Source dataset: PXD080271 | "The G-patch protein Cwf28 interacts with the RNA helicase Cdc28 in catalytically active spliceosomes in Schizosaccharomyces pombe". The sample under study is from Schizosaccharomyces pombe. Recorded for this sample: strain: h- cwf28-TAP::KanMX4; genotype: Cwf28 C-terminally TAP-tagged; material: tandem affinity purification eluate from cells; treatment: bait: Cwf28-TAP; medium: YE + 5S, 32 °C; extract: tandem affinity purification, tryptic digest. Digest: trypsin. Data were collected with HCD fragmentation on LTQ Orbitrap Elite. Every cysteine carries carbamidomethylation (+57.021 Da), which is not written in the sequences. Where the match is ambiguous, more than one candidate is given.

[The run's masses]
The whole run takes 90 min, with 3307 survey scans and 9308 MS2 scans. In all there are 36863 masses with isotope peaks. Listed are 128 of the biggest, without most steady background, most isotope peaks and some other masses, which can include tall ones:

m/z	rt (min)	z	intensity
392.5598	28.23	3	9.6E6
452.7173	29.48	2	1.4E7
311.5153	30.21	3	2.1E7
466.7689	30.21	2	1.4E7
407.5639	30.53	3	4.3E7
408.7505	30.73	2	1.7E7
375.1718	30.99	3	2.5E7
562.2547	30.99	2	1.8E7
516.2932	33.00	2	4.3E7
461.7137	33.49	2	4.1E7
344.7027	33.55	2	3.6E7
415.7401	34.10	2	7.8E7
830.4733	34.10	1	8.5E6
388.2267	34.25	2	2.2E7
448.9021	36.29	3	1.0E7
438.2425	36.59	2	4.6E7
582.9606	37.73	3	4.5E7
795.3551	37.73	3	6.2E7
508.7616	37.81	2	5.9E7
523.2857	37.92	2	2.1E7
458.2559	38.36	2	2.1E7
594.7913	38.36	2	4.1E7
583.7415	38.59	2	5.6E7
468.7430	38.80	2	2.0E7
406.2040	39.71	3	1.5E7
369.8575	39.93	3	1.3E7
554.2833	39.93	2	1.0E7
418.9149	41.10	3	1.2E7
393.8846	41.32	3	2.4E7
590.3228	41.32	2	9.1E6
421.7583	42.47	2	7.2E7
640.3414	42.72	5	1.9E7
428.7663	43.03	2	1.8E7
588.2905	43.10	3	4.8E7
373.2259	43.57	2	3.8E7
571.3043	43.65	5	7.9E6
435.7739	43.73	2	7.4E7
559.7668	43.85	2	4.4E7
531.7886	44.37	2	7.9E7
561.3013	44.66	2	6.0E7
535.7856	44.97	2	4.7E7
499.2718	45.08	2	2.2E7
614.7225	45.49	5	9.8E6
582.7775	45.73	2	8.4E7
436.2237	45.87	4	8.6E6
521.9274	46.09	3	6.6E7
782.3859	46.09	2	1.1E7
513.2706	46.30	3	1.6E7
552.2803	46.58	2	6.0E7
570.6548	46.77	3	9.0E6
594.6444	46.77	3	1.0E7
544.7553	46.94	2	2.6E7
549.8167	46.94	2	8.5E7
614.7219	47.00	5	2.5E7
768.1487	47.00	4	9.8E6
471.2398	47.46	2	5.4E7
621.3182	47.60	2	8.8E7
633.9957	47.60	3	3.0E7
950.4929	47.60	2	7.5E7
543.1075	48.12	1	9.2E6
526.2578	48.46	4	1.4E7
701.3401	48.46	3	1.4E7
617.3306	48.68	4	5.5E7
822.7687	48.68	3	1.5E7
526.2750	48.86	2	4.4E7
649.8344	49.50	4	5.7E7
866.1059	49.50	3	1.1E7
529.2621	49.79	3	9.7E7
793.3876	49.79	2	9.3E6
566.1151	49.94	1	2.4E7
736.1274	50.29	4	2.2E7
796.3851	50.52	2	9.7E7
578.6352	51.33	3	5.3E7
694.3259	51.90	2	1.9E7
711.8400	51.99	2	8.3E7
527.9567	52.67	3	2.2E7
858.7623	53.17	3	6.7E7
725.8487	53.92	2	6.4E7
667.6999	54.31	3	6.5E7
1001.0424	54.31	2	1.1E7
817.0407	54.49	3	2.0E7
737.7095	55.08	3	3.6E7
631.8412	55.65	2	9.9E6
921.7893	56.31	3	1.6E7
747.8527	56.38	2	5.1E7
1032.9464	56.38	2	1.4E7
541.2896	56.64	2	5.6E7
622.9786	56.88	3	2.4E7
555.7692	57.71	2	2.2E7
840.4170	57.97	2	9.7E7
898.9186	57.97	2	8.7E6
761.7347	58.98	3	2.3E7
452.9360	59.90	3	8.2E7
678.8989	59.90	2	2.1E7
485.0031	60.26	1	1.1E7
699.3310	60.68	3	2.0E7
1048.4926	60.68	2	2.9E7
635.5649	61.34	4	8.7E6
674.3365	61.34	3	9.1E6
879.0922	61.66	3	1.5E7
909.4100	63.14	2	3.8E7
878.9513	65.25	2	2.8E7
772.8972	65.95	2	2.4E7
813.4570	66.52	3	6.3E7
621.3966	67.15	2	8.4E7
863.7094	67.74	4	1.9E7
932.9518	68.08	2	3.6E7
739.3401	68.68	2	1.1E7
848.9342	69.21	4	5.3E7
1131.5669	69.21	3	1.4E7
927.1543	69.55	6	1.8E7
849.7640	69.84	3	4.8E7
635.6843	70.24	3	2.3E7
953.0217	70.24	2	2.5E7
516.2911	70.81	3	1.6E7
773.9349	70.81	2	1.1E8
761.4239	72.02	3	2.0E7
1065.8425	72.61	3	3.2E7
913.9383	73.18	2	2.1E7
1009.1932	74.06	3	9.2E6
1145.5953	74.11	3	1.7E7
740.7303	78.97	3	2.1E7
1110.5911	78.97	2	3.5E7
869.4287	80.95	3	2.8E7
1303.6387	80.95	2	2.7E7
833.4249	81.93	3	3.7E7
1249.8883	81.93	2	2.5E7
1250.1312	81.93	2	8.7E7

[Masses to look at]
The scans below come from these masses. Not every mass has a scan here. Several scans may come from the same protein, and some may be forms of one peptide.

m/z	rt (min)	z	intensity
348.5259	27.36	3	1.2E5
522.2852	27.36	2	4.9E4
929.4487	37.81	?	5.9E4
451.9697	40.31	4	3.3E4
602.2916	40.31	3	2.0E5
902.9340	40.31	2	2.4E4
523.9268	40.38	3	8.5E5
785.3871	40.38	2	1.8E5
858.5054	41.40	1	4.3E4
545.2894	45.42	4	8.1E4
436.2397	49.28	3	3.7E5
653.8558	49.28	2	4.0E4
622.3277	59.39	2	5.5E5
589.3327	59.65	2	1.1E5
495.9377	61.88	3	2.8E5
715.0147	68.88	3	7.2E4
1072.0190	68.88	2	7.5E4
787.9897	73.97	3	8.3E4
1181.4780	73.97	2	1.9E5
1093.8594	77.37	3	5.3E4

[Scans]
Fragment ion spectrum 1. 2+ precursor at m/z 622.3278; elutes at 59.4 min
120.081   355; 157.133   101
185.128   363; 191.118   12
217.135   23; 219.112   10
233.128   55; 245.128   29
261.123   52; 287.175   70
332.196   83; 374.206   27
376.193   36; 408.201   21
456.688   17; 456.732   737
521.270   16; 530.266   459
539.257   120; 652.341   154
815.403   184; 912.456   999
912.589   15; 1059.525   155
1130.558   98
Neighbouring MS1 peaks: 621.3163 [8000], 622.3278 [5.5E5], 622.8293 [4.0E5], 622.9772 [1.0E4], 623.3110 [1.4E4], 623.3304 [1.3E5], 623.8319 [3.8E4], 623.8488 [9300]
Assignment: IAFPYLYNSR (99%)
Fragment matches: 376.193 = y3 | 539.257 = y4 | 652.341 = y5 | 815.403 = y6 | 408.201 = y6++ | 912.456 = y7 | 456.732 = y7++ | 1059.525 = y8 | 530.266 = y8++ | 1130.558 = y9 | 185.128 = b2 | 332.196 = b3 | 157.133 = a2 | 191.118 = internal AF-CO | 217.135 = internal FP-CO | 219.112 = internal AF | 233.128 = internal PY-CO | 245.128 = internal FP | 261.123 = internal PY | 374.206 = internal PYL | 120.081 = F immonium

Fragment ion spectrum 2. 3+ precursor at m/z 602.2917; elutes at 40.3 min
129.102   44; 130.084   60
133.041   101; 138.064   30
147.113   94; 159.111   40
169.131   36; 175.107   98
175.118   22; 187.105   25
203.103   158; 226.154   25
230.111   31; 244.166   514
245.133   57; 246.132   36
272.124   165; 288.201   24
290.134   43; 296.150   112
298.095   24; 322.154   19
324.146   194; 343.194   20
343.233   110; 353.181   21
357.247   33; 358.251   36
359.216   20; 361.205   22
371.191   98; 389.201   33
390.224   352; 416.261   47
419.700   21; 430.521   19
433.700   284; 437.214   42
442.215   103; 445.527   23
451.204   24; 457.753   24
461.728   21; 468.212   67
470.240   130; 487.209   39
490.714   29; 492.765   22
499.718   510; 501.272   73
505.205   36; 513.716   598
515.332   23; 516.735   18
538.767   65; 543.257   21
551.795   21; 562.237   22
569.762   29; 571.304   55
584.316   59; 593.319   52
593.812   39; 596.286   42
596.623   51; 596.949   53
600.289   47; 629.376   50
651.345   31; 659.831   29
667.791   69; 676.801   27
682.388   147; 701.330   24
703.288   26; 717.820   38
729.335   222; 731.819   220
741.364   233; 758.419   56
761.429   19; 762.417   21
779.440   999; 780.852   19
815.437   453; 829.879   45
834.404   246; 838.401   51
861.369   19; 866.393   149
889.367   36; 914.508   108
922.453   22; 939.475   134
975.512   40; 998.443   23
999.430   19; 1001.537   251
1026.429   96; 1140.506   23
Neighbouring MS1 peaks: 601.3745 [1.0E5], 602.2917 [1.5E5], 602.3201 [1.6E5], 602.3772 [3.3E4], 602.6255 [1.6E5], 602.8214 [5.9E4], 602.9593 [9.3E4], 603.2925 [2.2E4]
Assignment: HWYLEHCPPNQPVK (85%) / HWYLEHCPPNQVPK (15%)
Fragment matches (first sequence): 147.113 = y1 | 343.233 = y3 | 682.388 = y6 | 779.440 = y7 | 390.224 = y7++ | 939.475 = y8 | 470.240 = y8++ | 538.767 = y9++ | 659.831 = y11++ | 741.364 = y12++ | 834.404 = y13++ | 324.146 = b2 | 487.209 = b3 | 600.289 = b4 | 729.335 = b5 | 866.393 = b6 | 433.700 = b6++ | 1026.429 = b7 | 513.716 = b7++ | 562.237 = b8++ | 667.791 = b10++ | 731.819 = b11++ | 829.879 = b13++ | 129.102 = y1-H2O | 130.084 = y1-NH3 | 762.417 = y7-NH3 | 922.453 = y8-NH3 | 461.728 = y8-NH3++ | 296.150 = a2 | 838.401 = a6 | 596.286 = p-H2O+++ | 298.095 = internal HC | 437.214 = internal PPNQ | 543.257 = internal YLEH | 596.623 = p-H2O+++ isotope

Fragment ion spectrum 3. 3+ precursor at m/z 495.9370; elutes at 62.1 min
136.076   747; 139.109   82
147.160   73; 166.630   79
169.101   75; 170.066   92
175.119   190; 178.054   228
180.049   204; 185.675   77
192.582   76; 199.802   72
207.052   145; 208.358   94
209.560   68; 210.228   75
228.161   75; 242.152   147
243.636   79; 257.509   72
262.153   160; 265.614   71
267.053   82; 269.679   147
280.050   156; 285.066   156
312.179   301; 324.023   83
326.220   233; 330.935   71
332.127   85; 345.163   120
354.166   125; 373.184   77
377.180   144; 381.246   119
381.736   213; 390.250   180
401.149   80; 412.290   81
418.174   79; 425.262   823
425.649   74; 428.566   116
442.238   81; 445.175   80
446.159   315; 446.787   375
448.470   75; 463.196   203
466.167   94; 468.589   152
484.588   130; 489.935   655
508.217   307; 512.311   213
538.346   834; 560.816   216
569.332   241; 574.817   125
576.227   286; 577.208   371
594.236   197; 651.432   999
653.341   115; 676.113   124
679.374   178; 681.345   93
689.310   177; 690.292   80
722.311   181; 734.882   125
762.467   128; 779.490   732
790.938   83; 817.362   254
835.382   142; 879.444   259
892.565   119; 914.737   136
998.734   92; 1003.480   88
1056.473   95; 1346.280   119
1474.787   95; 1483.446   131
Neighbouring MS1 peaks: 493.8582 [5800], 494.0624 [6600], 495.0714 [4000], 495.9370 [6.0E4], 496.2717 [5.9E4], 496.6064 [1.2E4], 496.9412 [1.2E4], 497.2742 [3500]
Assignment: QGYNMLQLLIHR (99%)
Fragment matches: 175.119 = y1 | 312.179 = y2 | 425.262 = y3 | 538.346 = y4 | 269.679 = y4++ | 651.432 = y5 | 326.220 = y5++ | 779.490 = y6 | 390.250 = y6++ | 892.565 = y7 | 446.787 = y7++ | 512.311 = y8++ | 569.332 = y9++ | 679.374 = y11++ | 463.196 = b4 | 594.236 = b5 | 835.382 = b7 | 762.467 = y6-NH3 | 381.736 = y6-NH3++ | 560.816 = y9-NH3++ | 332.127 = b3-NH3 | 576.227 = b5-H2O | 577.208 = b5-NH3 | 689.310 = b6-H2O | 690.292 = b6-NH3 | 817.362 = b7-H2O | 489.935 = p-H2O+++ | 242.152 = internal LQ | 136.076 = Y immonium

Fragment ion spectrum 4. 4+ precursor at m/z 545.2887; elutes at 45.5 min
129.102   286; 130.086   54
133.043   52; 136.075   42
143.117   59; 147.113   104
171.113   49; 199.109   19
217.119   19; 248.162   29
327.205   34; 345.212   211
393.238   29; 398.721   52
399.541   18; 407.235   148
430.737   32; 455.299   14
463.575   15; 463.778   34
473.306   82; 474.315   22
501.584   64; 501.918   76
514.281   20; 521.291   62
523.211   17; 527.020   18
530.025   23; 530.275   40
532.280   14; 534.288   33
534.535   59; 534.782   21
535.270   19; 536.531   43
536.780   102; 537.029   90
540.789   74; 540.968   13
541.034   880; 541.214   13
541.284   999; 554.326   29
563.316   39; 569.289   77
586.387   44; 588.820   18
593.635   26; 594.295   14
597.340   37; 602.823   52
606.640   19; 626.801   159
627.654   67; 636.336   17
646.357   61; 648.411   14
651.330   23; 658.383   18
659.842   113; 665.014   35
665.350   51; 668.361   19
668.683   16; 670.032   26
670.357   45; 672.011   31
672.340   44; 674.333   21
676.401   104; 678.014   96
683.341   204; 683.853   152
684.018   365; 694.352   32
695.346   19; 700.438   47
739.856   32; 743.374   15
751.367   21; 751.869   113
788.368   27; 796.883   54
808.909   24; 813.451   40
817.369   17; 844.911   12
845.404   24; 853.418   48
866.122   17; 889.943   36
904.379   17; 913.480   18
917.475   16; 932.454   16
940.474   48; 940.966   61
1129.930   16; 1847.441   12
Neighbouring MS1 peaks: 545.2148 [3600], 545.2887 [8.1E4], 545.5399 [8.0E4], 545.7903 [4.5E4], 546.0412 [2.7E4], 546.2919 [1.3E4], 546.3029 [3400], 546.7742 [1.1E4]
Assignment: KGLTYLHLDYNCNLKPTK (99%)
Fragment matches: 147.113 = y1 | 248.162 = y2 | 345.212 = y3 | 473.306 = y4 | 586.387 = y5 | 700.438 = y6 | 430.737 = y7++ | 569.289 = y9++ | 626.801 = y10++ | 683.341 = y11++ | 751.869 = y12++ | 501.584 = y12+++ | 889.943 = y14++ | 593.635 = y14+++ | 940.474 = y15++ | 665.014 = y16+++ | 684.018 = y17+++ | 563.316 = b5 | 676.401 = b6 | 813.451 = b7 | 407.235 = b7++ | 463.778 = b8++ | 521.291 = b9++ | 602.823 = b10++ | 659.842 = b11++ | 739.856 = b12++ | 796.883 = b13++ | 853.418 = b14++ | 917.475 = b15++ | 678.014 = b17+++ | 129.102 = y1-H2O | 130.086 = y1-NH3 | 327.205 = y3-H2O | 455.299 = y4-H2O | 674.333 = y11-H2O++ | 743.374 = y12-NH3++ | 658.383 = b6-H2O | 398.721 = b7-NH3++ | 651.330 = b11-NH3++ | 788.368 = b13-NH3++ | 844.911 = b14-NH3++ | 648.411 = a6 | 540.789 = p-H2O++++ | 541.034 = p-NH3++++ | 143.117 = internal GL-CO | 171.113 = internal GL | 199.109 = internal PT | 133.043 = C(cam) immonium | 136.075 = Y immonium | 501.918 = y12+++ isotope | 541.284 = p-NH3++++ isotope | 665.350 = y16+++ isotope

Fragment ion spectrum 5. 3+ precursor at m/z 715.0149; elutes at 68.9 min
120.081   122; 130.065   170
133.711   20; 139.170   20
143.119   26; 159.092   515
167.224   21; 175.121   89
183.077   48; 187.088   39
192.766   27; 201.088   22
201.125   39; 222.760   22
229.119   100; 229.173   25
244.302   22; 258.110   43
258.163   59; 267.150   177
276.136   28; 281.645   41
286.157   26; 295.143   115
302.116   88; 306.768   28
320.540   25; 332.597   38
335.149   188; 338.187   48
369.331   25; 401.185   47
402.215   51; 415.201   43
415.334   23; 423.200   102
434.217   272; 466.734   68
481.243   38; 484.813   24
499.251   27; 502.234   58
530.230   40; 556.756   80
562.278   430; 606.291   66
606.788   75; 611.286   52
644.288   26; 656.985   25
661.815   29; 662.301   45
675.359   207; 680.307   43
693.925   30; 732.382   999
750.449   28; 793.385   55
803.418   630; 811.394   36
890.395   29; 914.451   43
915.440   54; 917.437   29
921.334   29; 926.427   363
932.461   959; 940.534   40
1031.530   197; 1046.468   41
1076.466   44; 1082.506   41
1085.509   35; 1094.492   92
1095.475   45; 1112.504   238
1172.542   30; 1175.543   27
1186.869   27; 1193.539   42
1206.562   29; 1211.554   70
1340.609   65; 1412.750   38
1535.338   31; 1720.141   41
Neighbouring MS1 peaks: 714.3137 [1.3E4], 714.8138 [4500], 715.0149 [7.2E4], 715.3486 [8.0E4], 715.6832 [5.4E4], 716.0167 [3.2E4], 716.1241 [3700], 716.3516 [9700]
Assignment: FFQSTSIDWVEAGLQVCR (99%)
Fragment matches: 175.121 = y1 | 335.149 = y2 | 434.217 = y3 | 562.278 = y4 | 281.645 = y4++ | 675.359 = y5 | 338.187 = y5++ | 732.382 = y6 | 803.418 = y7 | 402.215 = y7++ | 932.461 = y8 | 466.734 = y8++ | 1031.530 = y9 | 295.143 = b2 | 423.200 = b3 | 611.286 = b5 | 811.394 = b7 | 926.427 = b8 | 1112.504 = b9 | 1211.554 = b10 | 1340.609 = b11 | 914.451 = y8-H2O | 915.440 = y8-NH3 | 680.307 = b6-H2O | 793.385 = b7-H2O | 1094.492 = b9-H2O | 1095.475 = b9-NH3 | 267.150 = a2 | 183.077 = internal EA-H2O | 201.088 = internal EA | 201.125 = internal SI | 229.119 = internal ID | 258.110 = internal EAG | 276.136 = internal FQ | 286.157 = internal WV | 401.185 = internal DWV | 120.081 = F immonium | 159.092 = W immonium

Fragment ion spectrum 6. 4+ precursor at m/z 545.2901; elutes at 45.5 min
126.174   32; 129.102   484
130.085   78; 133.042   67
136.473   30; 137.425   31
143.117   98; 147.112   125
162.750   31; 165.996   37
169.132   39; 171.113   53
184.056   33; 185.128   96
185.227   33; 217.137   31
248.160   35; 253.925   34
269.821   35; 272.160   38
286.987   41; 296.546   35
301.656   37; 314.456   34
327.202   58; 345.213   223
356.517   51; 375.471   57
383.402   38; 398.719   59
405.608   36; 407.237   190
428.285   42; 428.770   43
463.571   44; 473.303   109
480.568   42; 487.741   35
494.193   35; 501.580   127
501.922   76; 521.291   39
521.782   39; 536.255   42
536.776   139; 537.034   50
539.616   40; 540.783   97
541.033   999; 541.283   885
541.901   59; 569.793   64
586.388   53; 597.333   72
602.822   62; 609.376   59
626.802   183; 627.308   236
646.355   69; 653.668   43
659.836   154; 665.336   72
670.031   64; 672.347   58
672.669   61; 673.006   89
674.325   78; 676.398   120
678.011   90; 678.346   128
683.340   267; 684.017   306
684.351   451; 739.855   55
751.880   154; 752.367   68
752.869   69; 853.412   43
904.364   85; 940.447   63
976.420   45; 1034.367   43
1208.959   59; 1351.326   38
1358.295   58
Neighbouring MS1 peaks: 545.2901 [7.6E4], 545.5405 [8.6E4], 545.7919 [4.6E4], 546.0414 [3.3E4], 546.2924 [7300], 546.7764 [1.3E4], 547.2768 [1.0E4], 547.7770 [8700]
The same precursor as scan 4 and at about the same time. Shared peaks include that scan's y3, y4, y5, y10++, y11++, y12++, y12+++ and y17+++.
Assignment: KGLTYLHLDYNCNLKPTK (99%)
Fragment matches: 147.112 = y1 | 248.160 = y2 | 345.213 = y3 | 473.303 = y4 | 586.388 = y5 | 626.802 = y10++ | 683.340 = y11++ | 751.880 = y12++ | 501.580 = y12+++ | 627.308 = y15+++ | 684.017 = y17+++ | 676.398 = b6 | 407.237 = b7++ | 521.291 = b9++ | 602.822 = b10++ | 659.836 = b11++ | 739.855 = b12++ | 853.412 = b14++ | 678.011 = b17+++ | 129.102 = y1-H2O | 130.085 = y1-NH3 | 327.202 = y3-H2O | 674.325 = y11-H2O++ | 398.719 = b7-NH3++ | 540.783 = p-H2O++++ | 541.033 = p-NH3++++ | 143.117 = internal GL-CO | 171.113 = internal GL | 272.160 = internal GLT | 133.042 = C(cam) immonium | 541.283 = p-NH3++++ isotope | 678.346 = b17+++ isotope | 684.351 = y17+++ isotope

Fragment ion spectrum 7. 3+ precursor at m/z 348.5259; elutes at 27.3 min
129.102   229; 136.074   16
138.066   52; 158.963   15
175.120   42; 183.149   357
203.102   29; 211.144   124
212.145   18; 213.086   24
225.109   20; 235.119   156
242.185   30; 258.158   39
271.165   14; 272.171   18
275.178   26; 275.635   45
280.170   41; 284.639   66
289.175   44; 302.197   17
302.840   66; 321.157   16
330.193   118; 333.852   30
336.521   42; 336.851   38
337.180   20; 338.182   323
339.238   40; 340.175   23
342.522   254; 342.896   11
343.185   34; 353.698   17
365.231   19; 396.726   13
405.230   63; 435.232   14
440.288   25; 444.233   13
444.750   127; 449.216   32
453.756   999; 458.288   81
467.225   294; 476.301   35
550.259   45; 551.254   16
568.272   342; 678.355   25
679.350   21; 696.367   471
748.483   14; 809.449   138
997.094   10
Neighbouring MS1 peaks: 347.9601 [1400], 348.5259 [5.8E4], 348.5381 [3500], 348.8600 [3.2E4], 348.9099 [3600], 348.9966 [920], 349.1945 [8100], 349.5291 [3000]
Assignment: HPIKTEYR (99%)
Fragment matches: 175.120 = y1 | 338.182 = y2 | 467.225 = y3 | 568.272 = y4 | 284.639 = y4++ | 696.367 = y5 | 809.449 = y6 | 405.230 = y6++ | 453.756 = y7++ | 302.840 = y7+++ | 235.119 = b2 | 476.301 = b4 | 289.175 = b5++ | 353.698 = b6++ | 435.232 = b7++ | 321.157 = y2-NH3 | 449.216 = y3-H2O | 225.109 = y3-H2O++ | 550.259 = y4-H2O | 275.635 = y4-H2O++ | 678.355 = y5-H2O | 340.175 = y5-NH3++ | 444.750 = y7-H2O++ | 330.193 = b3-H2O | 458.288 = b4-H2O | 280.170 = b5-H2O++ | 342.522 = p-H2O+++ | 183.149 = internal PI-CO | 211.144 = internal PI | 242.185 = internal IK | 339.238 = internal PIK | 440.288 = internal PIKT | 136.074 = Y immonium | 212.145 = internal PI isotope

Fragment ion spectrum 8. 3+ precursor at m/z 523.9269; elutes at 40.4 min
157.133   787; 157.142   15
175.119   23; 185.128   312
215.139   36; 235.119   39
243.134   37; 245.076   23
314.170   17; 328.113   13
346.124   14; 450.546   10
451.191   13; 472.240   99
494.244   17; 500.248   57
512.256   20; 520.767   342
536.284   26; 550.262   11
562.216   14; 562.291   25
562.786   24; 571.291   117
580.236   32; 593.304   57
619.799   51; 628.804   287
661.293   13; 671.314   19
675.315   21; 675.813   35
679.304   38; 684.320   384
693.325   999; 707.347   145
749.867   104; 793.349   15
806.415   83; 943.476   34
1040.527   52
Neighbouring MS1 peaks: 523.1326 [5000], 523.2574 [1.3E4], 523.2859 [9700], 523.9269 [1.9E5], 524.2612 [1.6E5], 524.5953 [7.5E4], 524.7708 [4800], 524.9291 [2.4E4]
Assignment: ALEDTPHVNGPTYR (99%)
Fragment matches: 175.119 = y1 | 536.284 = y4 | 593.304 = y5 | 707.347 = y6 | 806.415 = y7 | 943.476 = y8 | 472.240 = y8++ | 1040.527 = y9 | 520.767 = y9++ | 571.291 = y10++ | 628.804 = y11++ | 693.325 = y12++ | 749.867 = y13++ | 500.248 = y13+++ | 185.128 = b2 | 314.170 = b3 | 512.256 = y9-NH3++ | 562.291 = y10-H2O++ | 619.799 = y11-H2O++ | 684.320 = y12-H2O++ | 157.133 = a2 | 215.139 = internal LE-CO | 235.119 = internal PH | 243.134 = internal LE | 245.076 = internal ED | 328.113 = internal EDT-H2O | 346.124 = internal EDT | 451.191 = internal DTPH

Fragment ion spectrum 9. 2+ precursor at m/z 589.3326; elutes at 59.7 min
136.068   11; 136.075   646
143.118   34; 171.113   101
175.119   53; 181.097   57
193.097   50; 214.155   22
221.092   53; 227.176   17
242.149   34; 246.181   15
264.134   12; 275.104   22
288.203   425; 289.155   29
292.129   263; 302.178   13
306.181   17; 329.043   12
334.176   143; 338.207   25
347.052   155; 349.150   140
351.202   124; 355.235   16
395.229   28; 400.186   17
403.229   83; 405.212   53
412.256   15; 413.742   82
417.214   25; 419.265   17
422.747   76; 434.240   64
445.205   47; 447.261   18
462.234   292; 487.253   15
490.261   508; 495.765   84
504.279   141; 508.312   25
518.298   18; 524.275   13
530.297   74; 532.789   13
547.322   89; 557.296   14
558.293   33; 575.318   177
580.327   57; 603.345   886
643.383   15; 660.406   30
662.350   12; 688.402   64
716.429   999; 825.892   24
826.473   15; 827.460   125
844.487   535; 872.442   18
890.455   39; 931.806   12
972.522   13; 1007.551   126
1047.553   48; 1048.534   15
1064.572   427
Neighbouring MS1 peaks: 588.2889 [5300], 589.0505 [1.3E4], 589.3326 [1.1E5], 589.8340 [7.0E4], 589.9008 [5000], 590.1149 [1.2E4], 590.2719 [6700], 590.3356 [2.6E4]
Assignment: LGYQLLSDLR (99%)
Fragment matches: 175.119 = y1 | 288.203 = y2 | 403.229 = y3 | 490.261 = y4 | 603.345 = y5 | 302.178 = y5++ | 716.429 = y6 | 844.487 = y7 | 422.747 = y7++ | 1007.551 = y8 | 504.279 = y8++ | 1064.572 = y9 | 532.789 = y9++ | 171.113 = b2 | 334.176 = b3 | 462.234 = b4 | 575.318 = b5 | 688.402 = b6 | 890.455 = b8 | 826.473 = y7-H2O | 827.460 = y7-NH3 | 413.742 = y7-H2O++ | 495.765 = y8-NH3++ | 1047.553 = y9-NH3 | 524.275 = y9-NH3++ | 445.205 = b4-NH3 | 558.293 = b5-NH3 | 872.442 = b8-H2O | 143.118 = a2 | 306.181 = a3 | 434.240 = a4 | 547.322 = a5 | 660.406 = a6 | 580.327 = p-H2O++ | 193.097 = internal GY-CO | 214.155 = internal QL-CO | 221.092 = internal GY | 227.176 = internal LL | 242.149 = internal QL | 264.134 = internal YQ-CO | 292.129 = internal YQ | 349.150 = internal GYQ | 355.235 = internal QLL | 405.212 = internal YQL | 518.298 = internal YQLL | 136.075 = Y immonium

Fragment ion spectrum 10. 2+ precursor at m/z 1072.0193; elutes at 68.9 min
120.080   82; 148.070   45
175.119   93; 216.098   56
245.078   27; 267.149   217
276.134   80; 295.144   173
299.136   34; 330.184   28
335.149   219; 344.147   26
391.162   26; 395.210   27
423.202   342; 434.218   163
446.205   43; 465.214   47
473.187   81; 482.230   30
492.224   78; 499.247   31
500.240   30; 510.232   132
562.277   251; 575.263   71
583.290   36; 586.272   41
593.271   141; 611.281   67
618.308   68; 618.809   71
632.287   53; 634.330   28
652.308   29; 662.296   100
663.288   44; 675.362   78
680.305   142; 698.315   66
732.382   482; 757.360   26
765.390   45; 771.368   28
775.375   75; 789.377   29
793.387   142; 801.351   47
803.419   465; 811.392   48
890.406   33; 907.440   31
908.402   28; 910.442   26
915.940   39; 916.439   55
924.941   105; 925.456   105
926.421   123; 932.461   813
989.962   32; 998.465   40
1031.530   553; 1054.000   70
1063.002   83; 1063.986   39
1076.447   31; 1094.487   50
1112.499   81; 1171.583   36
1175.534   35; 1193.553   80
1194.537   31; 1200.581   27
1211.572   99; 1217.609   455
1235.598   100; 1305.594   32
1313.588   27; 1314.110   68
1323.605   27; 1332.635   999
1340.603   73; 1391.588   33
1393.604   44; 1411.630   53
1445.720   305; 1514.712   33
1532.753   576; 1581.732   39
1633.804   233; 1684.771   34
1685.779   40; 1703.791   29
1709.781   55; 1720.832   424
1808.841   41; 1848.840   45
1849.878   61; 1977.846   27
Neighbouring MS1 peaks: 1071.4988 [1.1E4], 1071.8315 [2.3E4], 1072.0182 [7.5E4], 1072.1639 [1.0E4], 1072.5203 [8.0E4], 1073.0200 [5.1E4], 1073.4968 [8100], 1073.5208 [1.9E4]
The same neutral mass as scan 5, at another charge and at about the same time. The peaks in common include that scan's y2, y3, y4, y5, y6, y7, y8 and y9.
Assignment: FFQSTSIDWVEAGLQVCR (99%)
Fragment matches: 175.119 = y1 | 335.149 = y2 | 434.218 = y3 | 562.277 = y4 | 675.362 = y5 | 732.382 = y6 | 803.419 = y7 | 932.461 = y8 | 1031.530 = y9 | 1217.609 = y10 | 1332.635 = y11 | 1445.720 = y12 | 1532.753 = y13 | 1633.804 = y14 | 1720.832 = y15 | 924.941 = y16++ | 295.144 = b2 | 423.202 = b3 | 510.232 = b4 | 611.281 = b5 | 698.315 = b6 | 811.392 = b7 | 926.421 = b8 | 1112.499 = b9 | 1211.572 = b10 | 1340.603 = b11 | 1200.581 = y10-NH3 | 1703.791 = y15-NH3 | 915.940 = y16-H2O++ | 916.439 = y16-NH3++ | 989.962 = y17-NH3++ | 492.224 = b4-H2O | 593.271 = b5-H2O | 680.305 = b6-H2O | 793.387 = b7-H2O | 1094.487 = b9-H2O | 1193.553 = b10-H2O | 1194.537 = b10-NH3 | 267.149 = a2 | 395.210 = a3 | 583.290 = a5 | 1063.002 = p-H2O++ | 216.098 = internal QS | 276.134 = internal FQ | 120.080 = F immonium

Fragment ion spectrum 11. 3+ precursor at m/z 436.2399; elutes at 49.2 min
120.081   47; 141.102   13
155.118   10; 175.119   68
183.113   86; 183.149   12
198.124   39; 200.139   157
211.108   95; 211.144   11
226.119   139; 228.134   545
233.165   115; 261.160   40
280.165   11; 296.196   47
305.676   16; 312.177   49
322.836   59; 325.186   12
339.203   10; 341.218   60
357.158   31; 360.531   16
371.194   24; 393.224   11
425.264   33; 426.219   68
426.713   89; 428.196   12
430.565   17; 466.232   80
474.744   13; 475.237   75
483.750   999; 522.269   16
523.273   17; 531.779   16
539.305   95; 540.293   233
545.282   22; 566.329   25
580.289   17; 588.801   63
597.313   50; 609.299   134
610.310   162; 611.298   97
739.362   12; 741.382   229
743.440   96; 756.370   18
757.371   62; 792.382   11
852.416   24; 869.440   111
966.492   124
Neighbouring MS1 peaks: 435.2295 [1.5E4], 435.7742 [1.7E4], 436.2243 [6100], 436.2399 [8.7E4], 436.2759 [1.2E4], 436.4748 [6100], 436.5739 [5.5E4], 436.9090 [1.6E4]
Assignment: LNLPQMANLHR (99%)
Fragment matches: 175.119 = y1 | 312.177 = y2 | 425.264 = y3 | 539.305 = y4 | 305.676 = y5++ | 741.382 = y6 | 371.194 = y6++ | 869.440 = y7 | 966.492 = y8 | 483.750 = y8++ | 322.836 = y8+++ | 540.293 = y9++ | 360.531 = y9+++ | 597.313 = y10++ | 228.134 = b2 | 341.218 = b3 | 566.329 = b5 | 852.416 = y7-NH3 | 426.713 = y7-NH3++ | 475.237 = y8-NH3++ | 531.779 = y9-NH3++ | 588.801 = y10-NH3++ | 211.108 = b2-NH3 | 200.139 = a2 | 430.565 = p-NH3+++ | 183.149 = internal LP-CO | 198.124 = internal PQ-CO | 211.144 = internal LP | 226.119 = internal PQ | 325.186 = internal NLP | 339.203 = internal LPQ | 357.158 = internal PQM | 428.196 = internal PQMA
Another precursor seems to contribute: LFSEFAR (2+), giving 261.160 = b2 | 393.224 = y3 | 522.269 = y4 | 609.299 = y5 | 756.370 = y6

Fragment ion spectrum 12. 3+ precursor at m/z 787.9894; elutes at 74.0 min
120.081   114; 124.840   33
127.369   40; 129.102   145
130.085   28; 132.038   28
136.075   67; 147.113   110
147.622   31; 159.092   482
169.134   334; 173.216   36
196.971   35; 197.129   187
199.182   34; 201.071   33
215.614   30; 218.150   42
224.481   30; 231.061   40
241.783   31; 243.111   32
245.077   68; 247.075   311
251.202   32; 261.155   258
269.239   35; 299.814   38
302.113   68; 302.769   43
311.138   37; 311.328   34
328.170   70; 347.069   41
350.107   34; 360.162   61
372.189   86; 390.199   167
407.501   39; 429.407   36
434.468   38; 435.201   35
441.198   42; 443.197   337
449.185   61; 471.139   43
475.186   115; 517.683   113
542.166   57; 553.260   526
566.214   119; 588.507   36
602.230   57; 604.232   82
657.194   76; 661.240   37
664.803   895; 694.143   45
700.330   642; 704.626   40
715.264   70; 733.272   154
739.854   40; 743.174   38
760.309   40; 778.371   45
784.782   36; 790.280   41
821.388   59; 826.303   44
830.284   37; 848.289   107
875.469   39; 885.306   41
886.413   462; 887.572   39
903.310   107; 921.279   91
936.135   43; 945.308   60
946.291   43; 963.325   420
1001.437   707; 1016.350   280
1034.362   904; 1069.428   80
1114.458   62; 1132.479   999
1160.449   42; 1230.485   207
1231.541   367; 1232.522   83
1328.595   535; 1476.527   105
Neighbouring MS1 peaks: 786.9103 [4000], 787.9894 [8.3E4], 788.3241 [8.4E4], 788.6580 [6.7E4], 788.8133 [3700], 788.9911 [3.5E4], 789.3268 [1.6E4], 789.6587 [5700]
Assignment: MDLDEEDDAPVMDWFYENK (99%)
Fragment matches: 147.113 = y1 | 261.155 = y2 | 390.199 = y3 | 553.260 = y4 | 700.330 = y5 | 886.413 = y6 | 1001.437 = y7 | 1132.479 = y8 | 1231.541 = y9 | 1328.595 = y10 | 664.803 = y10++ | 247.075 = b2 | 360.162 = b3 | 475.186 = b4 | 604.232 = b5 | 733.272 = b6 | 963.325 = b8 | 1034.362 = b9 | 1230.485 = b11 | 129.102 = y1-H2O | 130.085 = y1-NH3 | 372.189 = y3-H2O | 1114.458 = y8-H2O | 715.264 = b6-H2O | 830.284 = b7-H2O | 945.308 = b8-H2O | 1016.350 = b9-H2O | 169.134 = internal PV-CO | 197.129 = internal PV | 231.061 = internal DD | 245.077 = internal DE | 302.113 = internal DW | 311.138 = internal FY | 328.170 = internal PVM | 443.197 = internal PVMD | 449.185 = internal DWF | 120.081 = F immonium | 136.075 = Y immonium | 159.092 = W immonium

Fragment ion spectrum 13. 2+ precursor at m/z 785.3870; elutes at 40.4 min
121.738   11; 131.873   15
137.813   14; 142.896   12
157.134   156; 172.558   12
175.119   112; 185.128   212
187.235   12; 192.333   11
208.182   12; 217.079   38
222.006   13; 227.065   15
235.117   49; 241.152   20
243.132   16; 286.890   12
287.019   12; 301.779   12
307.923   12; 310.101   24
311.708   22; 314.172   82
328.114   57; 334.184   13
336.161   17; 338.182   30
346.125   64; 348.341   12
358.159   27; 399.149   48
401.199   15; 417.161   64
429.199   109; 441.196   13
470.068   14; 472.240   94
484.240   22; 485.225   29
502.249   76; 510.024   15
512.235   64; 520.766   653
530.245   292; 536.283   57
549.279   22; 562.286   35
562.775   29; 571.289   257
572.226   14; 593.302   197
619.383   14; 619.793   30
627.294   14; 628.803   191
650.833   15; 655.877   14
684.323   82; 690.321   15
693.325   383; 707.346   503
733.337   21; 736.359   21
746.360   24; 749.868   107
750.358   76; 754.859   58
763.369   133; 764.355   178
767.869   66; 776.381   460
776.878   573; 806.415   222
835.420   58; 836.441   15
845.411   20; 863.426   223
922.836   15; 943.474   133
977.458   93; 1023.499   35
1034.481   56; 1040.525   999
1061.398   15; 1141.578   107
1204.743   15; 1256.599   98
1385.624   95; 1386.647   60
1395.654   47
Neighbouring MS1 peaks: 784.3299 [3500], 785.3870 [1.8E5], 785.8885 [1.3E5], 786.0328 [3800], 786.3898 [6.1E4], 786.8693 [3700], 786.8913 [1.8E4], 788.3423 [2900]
Same neutral mass as scan 8, in a different charge state and at about the same time. The peaks in common include scan 8's y8, y8++, y9, y9++, y10++, y11++, y12++ and y13++.
Assignment: ALEDTPHVNGPTYR (99%)
Fragment matches: 175.119 = y1 | 338.182 = y2 | 536.283 = y4 | 593.302 = y5 | 707.346 = y6 | 806.415 = y7 | 943.474 = y8 | 472.240 = y8++ | 1040.525 = y9 | 520.766 = y9++ | 1141.578 = y10 | 571.289 = y10++ | 1256.599 = y11 | 628.803 = y11++ | 693.325 = y12++ | 749.868 = y13++ | 185.128 = b2 | 314.172 = b3 | 429.199 = b4 | 530.245 = b5 | 627.294 = b6 | 764.355 = b7 | 863.426 = b8 | 1034.481 = b10 | 1395.654 = b13 | 690.321 = y6-NH3 | 1023.499 = y9-NH3 | 562.286 = y10-H2O++ | 562.775 = y10-NH3++ | 619.793 = y11-H2O++ | 684.323 = y12-H2O++ | 512.235 = b5-H2O | 845.411 = b8-H2O | 157.134 = a2 | 502.249 = a5 | 736.359 = a7 | 776.381 = p-H2O++ | 776.878 = p-NH3++ | 217.079 = internal DT | 235.117 = internal PH | 243.132 = internal LE | 328.114 = internal EDT-H2O | 346.125 = internal EDT | 358.159 = internal LED

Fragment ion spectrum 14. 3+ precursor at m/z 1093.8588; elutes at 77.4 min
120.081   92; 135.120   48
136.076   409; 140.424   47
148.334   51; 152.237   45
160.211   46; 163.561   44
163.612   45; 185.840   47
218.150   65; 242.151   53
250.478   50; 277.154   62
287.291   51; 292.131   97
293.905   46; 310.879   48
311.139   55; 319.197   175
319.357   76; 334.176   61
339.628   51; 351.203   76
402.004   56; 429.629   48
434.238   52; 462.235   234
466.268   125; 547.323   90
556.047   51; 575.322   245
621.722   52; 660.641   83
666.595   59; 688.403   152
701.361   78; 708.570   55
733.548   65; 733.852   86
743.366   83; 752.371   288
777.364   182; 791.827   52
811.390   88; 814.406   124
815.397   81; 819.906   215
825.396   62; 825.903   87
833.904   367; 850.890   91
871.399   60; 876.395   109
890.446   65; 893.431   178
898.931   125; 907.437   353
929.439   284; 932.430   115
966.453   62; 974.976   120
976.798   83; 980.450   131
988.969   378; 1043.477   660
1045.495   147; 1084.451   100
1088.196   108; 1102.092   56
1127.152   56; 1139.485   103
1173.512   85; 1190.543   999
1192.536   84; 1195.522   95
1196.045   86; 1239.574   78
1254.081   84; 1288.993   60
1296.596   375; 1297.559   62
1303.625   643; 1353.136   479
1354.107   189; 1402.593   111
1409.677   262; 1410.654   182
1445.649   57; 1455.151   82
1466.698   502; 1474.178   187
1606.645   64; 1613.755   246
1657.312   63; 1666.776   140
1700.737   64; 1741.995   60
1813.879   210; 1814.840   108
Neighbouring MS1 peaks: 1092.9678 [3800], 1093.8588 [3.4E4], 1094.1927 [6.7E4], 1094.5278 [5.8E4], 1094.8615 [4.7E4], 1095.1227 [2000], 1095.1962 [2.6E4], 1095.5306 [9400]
Against scan 9, the neutral mass is about 2101.90 Da heavier. Recurring here: scan 9's b3, b4, b5, b6 and b8. Moved by the same mass, divided by the ion's charge: that scan's y5++ to 1353.136 (y22++ here).
Assignment: LGYQLLSDLRDDNYFYLFNDNSFFTAK (99%)
Fragment matches: 218.150 = y2 | 319.197 = y3 | 466.268 = y4 | 814.406 = y7 | 929.439 = y8 | 1043.477 = y9 | 1190.543 = y10 | 1303.625 = y11 | 1466.698 = y12 | 733.852 = y12++ | 1613.755 = y13 | 1296.596 = y21++ | 1353.136 = y22++ | 1409.677 = y23++ | 334.176 = b3 | 462.235 = b4 | 575.322 = b5 | 688.403 = b6 | 890.446 = b8 | 752.371 = b13++ | 1666.776 = b14 | 833.904 = b14++ | 1813.879 = b15 | 907.437 = b15++ | 988.969 = b16++ | 1045.495 = b17++ | 1173.512 = y10-NH3 | 743.366 = b13-H2O++ | 825.396 = b14-NH3++ | 898.931 = b15-NH3++ | 980.450 = b16-NH3++ | 434.238 = a4 | 547.323 = a5 | 1088.196 = p-NH3+++ | 242.151 = internal QL | 277.154 = internal YL | 292.131 = internal YQ | 311.139 = internal YF | 120.081 = F immonium | 136.076 = Y immonium | 825.903 = b14-NH3++ isotope

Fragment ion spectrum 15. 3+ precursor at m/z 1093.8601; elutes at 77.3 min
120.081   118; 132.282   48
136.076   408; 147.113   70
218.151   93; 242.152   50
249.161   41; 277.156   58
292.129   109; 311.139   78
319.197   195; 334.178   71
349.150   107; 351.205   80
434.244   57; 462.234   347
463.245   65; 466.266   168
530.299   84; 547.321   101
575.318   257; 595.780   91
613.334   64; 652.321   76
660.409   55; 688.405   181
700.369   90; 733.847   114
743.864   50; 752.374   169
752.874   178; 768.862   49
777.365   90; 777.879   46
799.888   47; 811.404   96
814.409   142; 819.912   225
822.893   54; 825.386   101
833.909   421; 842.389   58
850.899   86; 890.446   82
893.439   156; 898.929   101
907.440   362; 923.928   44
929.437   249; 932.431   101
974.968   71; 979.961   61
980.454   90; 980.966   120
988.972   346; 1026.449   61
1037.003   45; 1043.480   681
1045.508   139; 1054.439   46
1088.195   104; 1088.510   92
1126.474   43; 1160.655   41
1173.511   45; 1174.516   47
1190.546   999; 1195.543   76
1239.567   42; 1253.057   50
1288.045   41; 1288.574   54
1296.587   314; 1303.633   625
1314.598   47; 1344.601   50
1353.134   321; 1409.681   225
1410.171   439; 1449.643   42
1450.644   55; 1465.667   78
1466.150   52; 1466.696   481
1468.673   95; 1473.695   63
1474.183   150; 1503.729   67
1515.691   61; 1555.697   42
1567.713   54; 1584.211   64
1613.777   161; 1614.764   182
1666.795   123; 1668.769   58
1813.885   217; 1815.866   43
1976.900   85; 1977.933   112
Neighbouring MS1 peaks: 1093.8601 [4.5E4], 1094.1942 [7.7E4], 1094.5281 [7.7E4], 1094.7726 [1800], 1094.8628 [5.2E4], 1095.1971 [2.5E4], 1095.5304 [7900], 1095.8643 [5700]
Same precursor as scan 14 and at about the same time. Recurring here: that scan's y10, y11, y12, y12++, y13, y21++, y22++ and y23++.
Assignment: LGYQLLSDLRDDNYFYLFNDNSFFTAK (99%)
Fragment matches: 147.113 = y1 | 218.151 = y2 | 319.197 = y3 | 466.266 = y4 | 613.334 = y5 | 700.369 = y6 | 814.409 = y7 | 929.437 = y8 | 1043.480 = y9 | 1190.546 = y10 | 595.780 = y10++ | 1303.633 = y11 | 652.321 = y11++ | 1466.696 = y12 | 733.847 = y12++ | 1613.777 = y13 | 1195.543 = y19++ | 1253.057 = y20++ | 1296.587 = y21++ | 1353.134 = y22++ | 1409.681 = y23++ | 1473.695 = y24++ | 334.178 = b3 | 462.234 = b4 | 575.318 = b5 | 688.405 = b6 | 890.446 = b8 | 1503.729 = b13 | 752.374 = b13++ | 1666.795 = b14 | 833.909 = b14++ | 1813.885 = b15 | 907.440 = b15++ | 988.972 = b16++ | 1045.508 = b17++ | 1026.449 = y9-NH3 | 1173.511 = y10-NH3 | 1449.643 = y12-NH3 | 1344.601 = y22-NH3++ | 743.864 = b13-NH3++ | 825.386 = b14-NH3++ | 898.929 = b15-NH3++ | 979.961 = b16-H2O++ | 980.454 = b16-NH3++ | 1037.003 = b17-NH3++ | 547.321 = a5 | 660.409 = a6 | 1088.195 = p-NH3+++ | 242.152 = internal QL | 249.161 = internal YL-CO | 277.156 = internal YL | 292.129 = internal YQ | 311.139 = internal YF | 349.150 = internal GYQ | 120.081 = F immonium | 136.076 = Y immonium | 752.874 = b13++ isotope | 1174.516 = y10-NH3 isotope | 1410.171 = y23++ isotope | 1450.644 = y12-NH3 isotope

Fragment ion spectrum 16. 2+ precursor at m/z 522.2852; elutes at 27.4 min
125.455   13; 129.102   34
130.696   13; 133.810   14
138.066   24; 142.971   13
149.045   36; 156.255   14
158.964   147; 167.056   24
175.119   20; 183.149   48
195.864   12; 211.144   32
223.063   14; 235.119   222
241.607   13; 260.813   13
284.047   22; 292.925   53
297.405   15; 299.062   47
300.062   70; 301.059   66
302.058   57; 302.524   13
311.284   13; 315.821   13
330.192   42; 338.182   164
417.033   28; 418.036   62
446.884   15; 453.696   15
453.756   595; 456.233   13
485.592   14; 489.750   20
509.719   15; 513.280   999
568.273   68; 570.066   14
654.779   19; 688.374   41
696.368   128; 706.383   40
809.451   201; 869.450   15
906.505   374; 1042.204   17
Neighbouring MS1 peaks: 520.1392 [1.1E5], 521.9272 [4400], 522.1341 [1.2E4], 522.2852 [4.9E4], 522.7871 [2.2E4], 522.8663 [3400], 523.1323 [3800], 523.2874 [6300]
Same neutral mass as scan 7, at another charge and at about the same time. The peaks in common include that scan's b2, y1, y2, y4, y5, y6 and y7++.
Assignment: HPIKTEYR (99%)
Fragment matches: 175.119 = y1 | 338.182 = y2 | 568.273 = y4 | 696.368 = y5 | 809.451 = y6 | 906.505 = y7 | 453.756 = y7++ | 235.119 = b2 | 706.383 = b6 | 869.450 = b7 | 330.192 = b3-H2O | 688.374 = b6-H2O | 513.280 = p-H2O++ | 183.149 = internal PI-CO | 211.144 = internal PI

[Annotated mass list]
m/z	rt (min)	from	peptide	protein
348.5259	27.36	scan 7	HPIKTEYR	spp42
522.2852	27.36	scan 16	HPIKTEYR	spp42
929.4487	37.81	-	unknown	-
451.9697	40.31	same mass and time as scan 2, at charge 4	HWYLEHCPPNQPVK	spp42
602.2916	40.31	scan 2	HWYLEHCPPNQPVK	spp42
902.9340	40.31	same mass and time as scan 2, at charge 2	HWYLEHCPPNQPVK	spp42
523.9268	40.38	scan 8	ALEDTPHVNGPTYR	spp42
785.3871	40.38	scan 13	ALEDTPHVNGPTYR	spp42
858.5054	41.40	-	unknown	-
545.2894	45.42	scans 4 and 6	KGLTYLHLDYNCNLKPTK	spp42
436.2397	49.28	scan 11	LNLPQMANLHR	spp42
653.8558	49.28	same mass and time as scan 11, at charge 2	LNLPQMANLHR	spp42
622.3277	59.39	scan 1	IAFPYLYNSR	spp42
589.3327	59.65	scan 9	LGYQLLSDLR	spp42
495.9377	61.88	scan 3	QGYNMLQLLIHR	spp42
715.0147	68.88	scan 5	FFQSTSIDWVEAGLQVCR	spp42
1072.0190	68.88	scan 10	FFQSTSIDWVEAGLQVCR	spp42
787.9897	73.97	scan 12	MDLDEEDDAPVMDWFYENK	spp42
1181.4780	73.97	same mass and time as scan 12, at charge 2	MDLDEEDDAPVMDWFYENK	spp42
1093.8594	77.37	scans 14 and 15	LGYQLLSDLRDDNYFYLFNDNSFFTAK	spp42

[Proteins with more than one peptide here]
- Scans 1, 2, 3, 4, 5, 6, 7, 8, 9, 10, 11, 12, 13, 14, 15 and 16: 11 peptides of Pre-mRNA-splicing factor spp42 (spp42, O14187). These scans cover residues 213-245, 249-286, 325-342, 452-465 and 504-551 of its 2363 residues.